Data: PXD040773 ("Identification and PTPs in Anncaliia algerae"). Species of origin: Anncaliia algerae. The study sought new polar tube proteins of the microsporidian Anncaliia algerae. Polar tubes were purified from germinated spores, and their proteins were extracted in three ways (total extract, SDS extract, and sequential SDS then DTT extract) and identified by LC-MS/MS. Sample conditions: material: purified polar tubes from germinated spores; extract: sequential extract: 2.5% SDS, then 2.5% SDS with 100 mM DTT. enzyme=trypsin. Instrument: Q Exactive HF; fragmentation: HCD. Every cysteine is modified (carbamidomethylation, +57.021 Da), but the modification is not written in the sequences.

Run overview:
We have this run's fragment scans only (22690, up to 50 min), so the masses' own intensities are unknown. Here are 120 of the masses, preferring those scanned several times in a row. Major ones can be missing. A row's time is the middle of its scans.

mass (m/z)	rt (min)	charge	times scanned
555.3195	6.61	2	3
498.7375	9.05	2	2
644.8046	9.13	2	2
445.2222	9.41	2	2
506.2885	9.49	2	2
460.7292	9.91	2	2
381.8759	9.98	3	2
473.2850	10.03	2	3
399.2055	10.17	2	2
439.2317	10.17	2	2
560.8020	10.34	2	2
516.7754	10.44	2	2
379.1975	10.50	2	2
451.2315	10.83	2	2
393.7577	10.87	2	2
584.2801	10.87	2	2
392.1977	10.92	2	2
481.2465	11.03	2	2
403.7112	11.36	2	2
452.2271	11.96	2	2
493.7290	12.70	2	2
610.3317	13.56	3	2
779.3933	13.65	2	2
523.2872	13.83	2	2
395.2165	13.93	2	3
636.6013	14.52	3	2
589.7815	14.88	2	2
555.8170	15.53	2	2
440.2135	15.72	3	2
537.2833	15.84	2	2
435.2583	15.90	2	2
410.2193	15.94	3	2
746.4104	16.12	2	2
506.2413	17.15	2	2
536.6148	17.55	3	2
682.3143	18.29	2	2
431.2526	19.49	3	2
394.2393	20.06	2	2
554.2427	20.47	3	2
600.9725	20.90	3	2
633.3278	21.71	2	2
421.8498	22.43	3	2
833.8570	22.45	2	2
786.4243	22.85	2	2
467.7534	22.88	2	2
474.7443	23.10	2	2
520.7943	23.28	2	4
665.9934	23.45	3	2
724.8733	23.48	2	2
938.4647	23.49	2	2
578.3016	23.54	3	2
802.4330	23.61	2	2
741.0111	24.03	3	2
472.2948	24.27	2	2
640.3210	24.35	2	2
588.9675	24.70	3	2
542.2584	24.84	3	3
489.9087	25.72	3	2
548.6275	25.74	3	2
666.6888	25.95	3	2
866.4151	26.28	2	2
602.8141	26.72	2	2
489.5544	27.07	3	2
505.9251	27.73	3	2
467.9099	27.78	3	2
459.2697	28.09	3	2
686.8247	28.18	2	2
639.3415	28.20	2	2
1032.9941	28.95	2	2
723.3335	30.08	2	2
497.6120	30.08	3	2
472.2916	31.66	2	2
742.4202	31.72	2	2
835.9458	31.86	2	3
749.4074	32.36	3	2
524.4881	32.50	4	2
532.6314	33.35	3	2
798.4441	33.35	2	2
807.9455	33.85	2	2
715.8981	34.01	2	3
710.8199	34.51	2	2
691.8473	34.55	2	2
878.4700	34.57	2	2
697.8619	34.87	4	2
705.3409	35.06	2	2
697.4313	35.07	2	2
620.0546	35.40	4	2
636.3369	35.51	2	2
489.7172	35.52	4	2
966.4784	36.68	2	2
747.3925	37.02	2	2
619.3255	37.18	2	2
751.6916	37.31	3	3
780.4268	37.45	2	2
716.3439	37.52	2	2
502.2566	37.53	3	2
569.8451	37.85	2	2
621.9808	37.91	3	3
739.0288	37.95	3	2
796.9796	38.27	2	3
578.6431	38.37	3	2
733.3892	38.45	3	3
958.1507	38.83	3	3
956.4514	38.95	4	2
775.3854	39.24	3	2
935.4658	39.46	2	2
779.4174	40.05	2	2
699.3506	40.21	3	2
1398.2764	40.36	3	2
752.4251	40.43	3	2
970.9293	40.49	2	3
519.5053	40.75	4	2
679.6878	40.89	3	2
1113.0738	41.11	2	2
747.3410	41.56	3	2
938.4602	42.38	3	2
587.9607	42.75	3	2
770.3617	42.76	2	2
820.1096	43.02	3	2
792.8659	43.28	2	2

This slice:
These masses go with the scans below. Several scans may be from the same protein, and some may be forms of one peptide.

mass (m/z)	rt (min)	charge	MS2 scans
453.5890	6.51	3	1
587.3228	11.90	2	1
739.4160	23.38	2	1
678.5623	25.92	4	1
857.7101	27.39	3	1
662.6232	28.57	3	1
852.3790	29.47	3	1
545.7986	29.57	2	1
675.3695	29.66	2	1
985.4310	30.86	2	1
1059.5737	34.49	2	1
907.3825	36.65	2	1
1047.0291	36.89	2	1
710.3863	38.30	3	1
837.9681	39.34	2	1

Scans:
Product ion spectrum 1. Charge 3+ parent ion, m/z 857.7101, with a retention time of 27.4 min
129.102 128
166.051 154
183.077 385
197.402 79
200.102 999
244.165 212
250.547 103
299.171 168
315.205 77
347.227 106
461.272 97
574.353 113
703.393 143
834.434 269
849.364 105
Candidate: AQVEGEKDM(ox)CGGCDALMELNSLK, strong, 90%
Source protein: Polar tube protein 2 (H312_03393, A0A059EWU7)
Ions assigned:
y1-H2O	129.10
b2-NH3	183.08
b2	200.10
b3	299.17
y3	347.23
y4	461.27
y5	574.35
y6	703.39
y7	834.43

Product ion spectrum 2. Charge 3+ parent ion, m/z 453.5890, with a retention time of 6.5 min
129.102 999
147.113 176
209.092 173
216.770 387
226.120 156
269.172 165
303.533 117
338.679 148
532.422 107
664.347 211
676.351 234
Candidate: KKPEVTPTETTK, moderate, 80%
Source protein: Polar tube protein 2 (H312_03393, A0A059EWU7), if the peptide is right
Ions assigned:
b2^2+	129.10
y1	147.11
y6^2+	338.68
y6	676.35

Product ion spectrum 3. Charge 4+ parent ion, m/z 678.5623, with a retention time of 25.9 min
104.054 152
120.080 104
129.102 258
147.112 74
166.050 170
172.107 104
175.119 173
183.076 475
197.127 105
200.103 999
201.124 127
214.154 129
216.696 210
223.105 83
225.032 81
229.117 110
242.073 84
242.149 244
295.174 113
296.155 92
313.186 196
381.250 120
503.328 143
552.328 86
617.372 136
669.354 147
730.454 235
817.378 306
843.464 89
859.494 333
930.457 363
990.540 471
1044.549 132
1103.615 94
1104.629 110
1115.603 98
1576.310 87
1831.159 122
Candidate: AQVEGEKDMCGGCDALMELNSLKR, strong, 90%
Source protein: Polar tube protein 2 (H312_03393, A0A059EWU7)
Ions assigned:
Imm-M	104.05
a2	172.11
y1	175.12
b2-NH3	183.08
b2	200.10
int. SL	201.12
int. VE	229.12
y4	503.33
y5	617.37
y6	730.45
y7	859.49
y8	990.54
y9	1103.62

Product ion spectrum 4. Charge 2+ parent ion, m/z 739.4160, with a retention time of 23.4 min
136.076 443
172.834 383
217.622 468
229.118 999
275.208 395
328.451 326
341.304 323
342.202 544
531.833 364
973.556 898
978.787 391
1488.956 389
Candidate: IDLYGSNVVEIKK, strong, 90%
Source protein: Polar tube protein 2 (H312_03393, A0A059EWU7)
Ions assigned:
Imm-Y	136.08
b2	229.12
y2	275.21
b3	342.20
y9	973.56

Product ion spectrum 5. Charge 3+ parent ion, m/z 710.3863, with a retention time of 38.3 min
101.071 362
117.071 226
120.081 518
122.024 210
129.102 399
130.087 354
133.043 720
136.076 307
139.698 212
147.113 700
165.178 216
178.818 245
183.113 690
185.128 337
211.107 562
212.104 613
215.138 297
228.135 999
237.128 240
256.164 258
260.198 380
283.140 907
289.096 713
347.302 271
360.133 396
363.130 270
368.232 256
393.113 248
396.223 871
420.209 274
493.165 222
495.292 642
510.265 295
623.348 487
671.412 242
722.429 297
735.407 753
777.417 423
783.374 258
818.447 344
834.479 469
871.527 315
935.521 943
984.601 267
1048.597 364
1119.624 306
Candidate: LNPNALVCQALTVM(ox)NTIIK, very strong, 99%
Source protein: Polar tube protein 2 (H312_03393, A0A059EWU7)
Ions assigned:
Imm-Q	101.07
y1-H2O	129.10
y1-NH3	130.09
Imm-C(cam)	133.04
y1	147.11
b2-NH3	211.11
b2	228.14
y2	260.20
int. PNA	283.14
int. CQA	360.13
int. PNAL	396.22
int. PNALV	495.29
b5	510.27
b6	623.35
y6-CH4SO	671.41
b7	722.43
y6	735.41
y7	834.48
y8-CH4SO	871.53
y8	935.52
y9	1048.60
y10	1119.62

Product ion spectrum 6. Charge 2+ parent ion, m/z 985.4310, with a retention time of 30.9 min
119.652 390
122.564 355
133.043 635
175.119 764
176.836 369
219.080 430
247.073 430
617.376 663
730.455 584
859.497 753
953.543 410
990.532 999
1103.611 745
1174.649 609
Compared with scan 3, this peptide measures about 741.37 Da lighter. The peaks in common include scan 3's y1, y5, y6, y7, y8 and y9.
Candidate: DMCGGCDALMELNSLKR, very strong, 99%
Source protein: Polar tube protein 2 (H312_03393, A0A059EWU7)
Ions assigned:
Imm-C(cam)	133.04
y1	175.12
a2	219.08
b2	247.07
y5	617.38
y6	730.46
y7	859.50
y8	990.53
y9	1103.61
y10	1174.65

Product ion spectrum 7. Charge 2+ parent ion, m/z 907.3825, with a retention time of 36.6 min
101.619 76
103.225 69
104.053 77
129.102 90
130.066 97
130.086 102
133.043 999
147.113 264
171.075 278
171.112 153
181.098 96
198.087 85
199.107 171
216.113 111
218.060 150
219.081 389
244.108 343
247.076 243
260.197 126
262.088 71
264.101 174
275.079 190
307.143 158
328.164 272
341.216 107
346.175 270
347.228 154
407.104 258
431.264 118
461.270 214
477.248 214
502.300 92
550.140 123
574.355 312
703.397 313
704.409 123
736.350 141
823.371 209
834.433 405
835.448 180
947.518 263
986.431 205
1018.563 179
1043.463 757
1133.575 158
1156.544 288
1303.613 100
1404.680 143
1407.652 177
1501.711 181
Compared with scan 6, the neutral mass is about 156.10 Da lighter. Recurring here: that scan's b2. Moved by the same mass: that scan's y5 to 461.27 (y4 here), y6 to 574.36 (y5 here), y7 to 703.40 (y6 here), y8 to 834.43 (y7 here), y9 to 947.52 (y8 here).
Candidate: DMCGGCDALMELNSLK, very strong, 99%
Source protein: Polar tube protein 2 (H312_03393, A0A059EWU7)
Ions assigned:
Imm-M	104.05
y1-H2O	129.10
y1-NH3	130.09
Imm-C(cam)	133.04
y1	147.11
a2	219.08
b2	247.08
y2	260.20
int. CGG	275.08
y3	347.23
b3	407.10
y4	461.27
y5	574.36
y6	703.40
y7	834.43
y8	947.52
y9	1018.56
y10	1133.58
y13	1407.65

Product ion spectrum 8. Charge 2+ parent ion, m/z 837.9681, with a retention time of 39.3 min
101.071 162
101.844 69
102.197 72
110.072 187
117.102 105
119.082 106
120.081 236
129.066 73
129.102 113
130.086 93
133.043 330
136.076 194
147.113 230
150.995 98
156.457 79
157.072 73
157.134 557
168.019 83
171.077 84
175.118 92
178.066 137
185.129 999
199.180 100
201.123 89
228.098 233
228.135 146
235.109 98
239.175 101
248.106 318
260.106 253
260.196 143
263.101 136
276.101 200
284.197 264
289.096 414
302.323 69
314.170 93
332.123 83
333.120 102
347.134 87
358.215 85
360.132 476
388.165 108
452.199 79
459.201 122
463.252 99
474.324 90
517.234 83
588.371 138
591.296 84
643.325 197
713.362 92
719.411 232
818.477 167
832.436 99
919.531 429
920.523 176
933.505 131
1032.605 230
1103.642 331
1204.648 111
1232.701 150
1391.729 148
Candidate: ALVCQALTVMNTIIK, very strong, 99%
Source protein: Polar tube protein 2 (H312_03393, A0A059EWU7)
Ions assigned:
Imm-Q	101.07
y1-H2O	129.10
y1-NH3	130.09
Imm-C(cam)	133.04
y1	147.11
a2	157.13
b2	185.13
y2	260.20
b3	284.20
int. CQA	360.13
int. VCQ	388.17
int. VCQA	459.20
y4	474.32
y5	588.37
b6	643.33
y6	719.41
y7	818.48
y8	919.53
y9	1032.61
y10	1103.64
y12	1391.73

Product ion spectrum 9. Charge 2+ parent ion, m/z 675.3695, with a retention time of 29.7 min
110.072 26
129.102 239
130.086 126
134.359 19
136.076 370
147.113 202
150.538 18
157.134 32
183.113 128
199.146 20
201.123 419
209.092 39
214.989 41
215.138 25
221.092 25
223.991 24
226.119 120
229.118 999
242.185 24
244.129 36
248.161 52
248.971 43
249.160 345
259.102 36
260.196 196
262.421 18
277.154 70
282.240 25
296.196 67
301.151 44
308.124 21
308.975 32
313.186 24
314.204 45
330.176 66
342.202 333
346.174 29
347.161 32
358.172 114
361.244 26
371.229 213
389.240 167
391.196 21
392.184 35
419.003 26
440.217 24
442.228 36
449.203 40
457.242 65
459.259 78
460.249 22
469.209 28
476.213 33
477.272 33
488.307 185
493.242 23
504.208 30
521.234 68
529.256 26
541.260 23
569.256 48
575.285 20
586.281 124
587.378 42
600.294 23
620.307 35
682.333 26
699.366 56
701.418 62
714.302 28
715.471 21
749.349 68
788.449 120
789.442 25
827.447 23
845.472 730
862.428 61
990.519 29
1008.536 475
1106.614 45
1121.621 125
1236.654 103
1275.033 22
Compared with scan 4, this peptide measures about 128.09 Da lighter. Recurring here: scan 4's b2 and b3. Shifted by that mass: that scan's y2 to 147.11 (y1 here), y9 to 845.47 (y8 here).
Candidate: IDLYGSNVVEIK, very strong, 99%
Source protein: Polar tube protein 2 (H312_03393, A0A059EWU7)
Ions assigned:
y1-H2O	129.10
y1-NH3	130.09
Imm-Y	136.08
y1	147.11
int. VV	199.15
a2	201.12
int. YG	221.09
b2	229.12
y2-H2O	242.19
int. LY-CO	249.16
int. GSN	259.10
y2	260.20
int. LY	277.15
int. SNV	301.15
int. YGS	308.12
int. NVV	313.19
a3	314.20
b3	342.20
int. GSNV	358.17
y3-H2O	371.23
y3	389.24
int. DLY	392.18
int. NVVE	442.23
int. DLYG	449.20
y4	488.31
y5	587.38
y6	701.42
y7	788.45
y8	845.47
b8	862.43
y9-H2O	990.52
y9	1008.54
y10	1121.62
y11	1236.65

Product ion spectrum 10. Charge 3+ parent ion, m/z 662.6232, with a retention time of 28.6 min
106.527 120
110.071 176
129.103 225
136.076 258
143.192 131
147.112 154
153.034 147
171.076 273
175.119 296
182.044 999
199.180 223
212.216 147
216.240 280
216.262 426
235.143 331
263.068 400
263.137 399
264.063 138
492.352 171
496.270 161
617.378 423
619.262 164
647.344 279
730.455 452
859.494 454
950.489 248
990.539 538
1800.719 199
Relative to scan 6, the neutral mass is about 16.00 Da heavier. Recurring here: that scan's y1, y5, y6, y7 and y8. Shifted by that mass: that scan's b2 to 263.07.
Candidate: DM(ox)CGGCDALMELNSLKR, strong, 90%
Source protein: Polar tube protein 2 (H312_03393, A0A059EWU7)
Ions assigned:
y1	175.12
b2	263.07
y5	617.38
y6	730.46
y7	859.49
y8	990.54

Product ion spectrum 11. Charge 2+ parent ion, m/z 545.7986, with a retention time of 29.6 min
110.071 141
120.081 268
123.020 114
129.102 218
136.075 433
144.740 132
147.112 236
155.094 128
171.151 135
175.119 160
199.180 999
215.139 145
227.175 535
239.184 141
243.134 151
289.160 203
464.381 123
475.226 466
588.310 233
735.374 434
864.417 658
Candidate: LLEFIGENR, very strong, 99%
Source protein: DH domain-containing protein (H312_02391, A0A059EZR4)
Ions assigned:
Imm-F	120.08
y1	175.12
a2	199.18
int. LE-CO	215.14
b2	227.18
int. LE	243.13
y2	289.16
y4	475.23
y5	588.31
y6	735.37
y7	864.42

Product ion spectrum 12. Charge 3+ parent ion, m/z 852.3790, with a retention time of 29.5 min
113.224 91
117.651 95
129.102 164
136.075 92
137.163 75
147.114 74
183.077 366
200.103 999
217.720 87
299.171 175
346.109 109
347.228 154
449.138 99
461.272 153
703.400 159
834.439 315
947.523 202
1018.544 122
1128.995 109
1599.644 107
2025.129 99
Relative to scan 1, the neutral mass is about 15.99 Da lighter. Recurring here: that scan's b2, b3, y3, y4, y6 and y7.
Candidate: AQVEGEKDMCGGCDALMELNSLK, strong, 90%
Source protein: Polar tube protein 2 (H312_03393, A0A059EWU7)
Ions assigned:
y1-H2O	129.10
y1	147.11
b2-NH3	183.08
b2	200.10
b3	299.17
y3	347.23
y4	461.27
y6	703.40
y7	834.44
y8	947.52
y20^2+	1129.00

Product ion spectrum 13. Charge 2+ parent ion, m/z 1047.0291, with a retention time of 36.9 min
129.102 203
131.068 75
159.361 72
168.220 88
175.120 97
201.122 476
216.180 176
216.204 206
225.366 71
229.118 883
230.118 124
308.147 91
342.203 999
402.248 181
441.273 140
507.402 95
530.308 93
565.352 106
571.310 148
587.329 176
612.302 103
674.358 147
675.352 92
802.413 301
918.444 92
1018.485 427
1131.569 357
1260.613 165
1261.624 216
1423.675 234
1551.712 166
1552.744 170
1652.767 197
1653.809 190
Candidate: unassigned

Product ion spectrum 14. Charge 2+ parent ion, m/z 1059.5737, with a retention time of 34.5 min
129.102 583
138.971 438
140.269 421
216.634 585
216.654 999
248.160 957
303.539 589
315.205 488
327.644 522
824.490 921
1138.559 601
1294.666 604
Candidate: KDGSPILLGVAESLNYNVTK, weak, 60%
Source protein: Polar tube protein 2 (H312_03393, A0A059EWU7), if the peptide is right
Ions assigned:
y1-H2O	129.10
y2	248.16
b8	824.49
y10	1138.56
y12	1294.67

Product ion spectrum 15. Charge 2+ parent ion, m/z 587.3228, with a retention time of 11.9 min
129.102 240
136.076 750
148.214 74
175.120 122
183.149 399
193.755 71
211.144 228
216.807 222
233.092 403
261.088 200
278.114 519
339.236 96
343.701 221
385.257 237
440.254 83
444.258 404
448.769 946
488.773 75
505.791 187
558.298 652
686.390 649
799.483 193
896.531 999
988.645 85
Candidate: YNPLKNPTAR, very strong, 99%
Source protein: Polar tube protein 2 (H312_03393, A0A059EWU7)
Ions assigned:
Imm-Y	136.08
y1	175.12
int. PL-CO	183.15
int. PL	211.14
b2-NH3	261.09
b2	278.11
y6^2+	343.70
y8-NH3^2+	440.25
y4	444.26
y8^2+	448.77
y9^2+	505.79
y5	558.30
y6	686.39
y7	799.48
y8	896.53

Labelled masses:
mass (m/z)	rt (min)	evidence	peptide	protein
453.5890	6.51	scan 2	KKPEVTPTETTK (uncertain)	Polar tube protein 2 (A0A059EWU7), if the peptide is right
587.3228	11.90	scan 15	YNPLKNPTAR	Polar tube protein 2 (A0A059EWU7)
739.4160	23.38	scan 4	IDLYGSNVVEIKK	Polar tube protein 2 (A0A059EWU7)
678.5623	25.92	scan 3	AQVEGEKDMCGGCDALMELNSLKR	Polar tube protein 2 (A0A059EWU7)
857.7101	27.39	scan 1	AQVEGEKDM(ox)CGGCDALMELNSLK	Polar tube protein 2 (A0A059EWU7)
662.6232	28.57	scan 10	DM(ox)CGGCDALMELNSLKR	Polar tube protein 2 (A0A059EWU7)
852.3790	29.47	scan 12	AQVEGEKDMCGGCDALMELNSLK	Polar tube protein 2 (A0A059EWU7)
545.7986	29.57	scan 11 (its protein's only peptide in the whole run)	LLEFIGENR	DH domain-containing protein (A0A059EZR4) (rests on one peptide)
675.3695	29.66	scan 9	IDLYGSNVVEIK	Polar tube protein 2 (A0A059EWU7)
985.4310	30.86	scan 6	DMCGGCDALMELNSLKR	Polar tube protein 2 (A0A059EWU7)
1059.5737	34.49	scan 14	KDGSPILLGVAESLNYNVTK (uncertain)	Polar tube protein 2 (A0A059EWU7), if the peptide is right
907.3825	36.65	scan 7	DMCGGCDALMELNSLK	Polar tube protein 2 (A0A059EWU7)
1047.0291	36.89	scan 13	not assigned	-
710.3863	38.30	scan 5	LNPNALVCQALTVM(ox)NTIIK	Polar tube protein 2 (A0A059EWU7)
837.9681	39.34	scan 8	ALVCQALTVMNTIIK	Polar tube protein 2 (A0A059EWU7)

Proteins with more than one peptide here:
- Scans 1, 3, 4, 5, 6, 7, 8, 9, 10, 12 and 15: 9 peptides of Polar tube protein 2 (H312_03393, A0A059EWU7). These scans cover residues 151-169, 175-187, 212-221 and 257-280 of its 308 residues. Scans 2 and 14 may belong here too.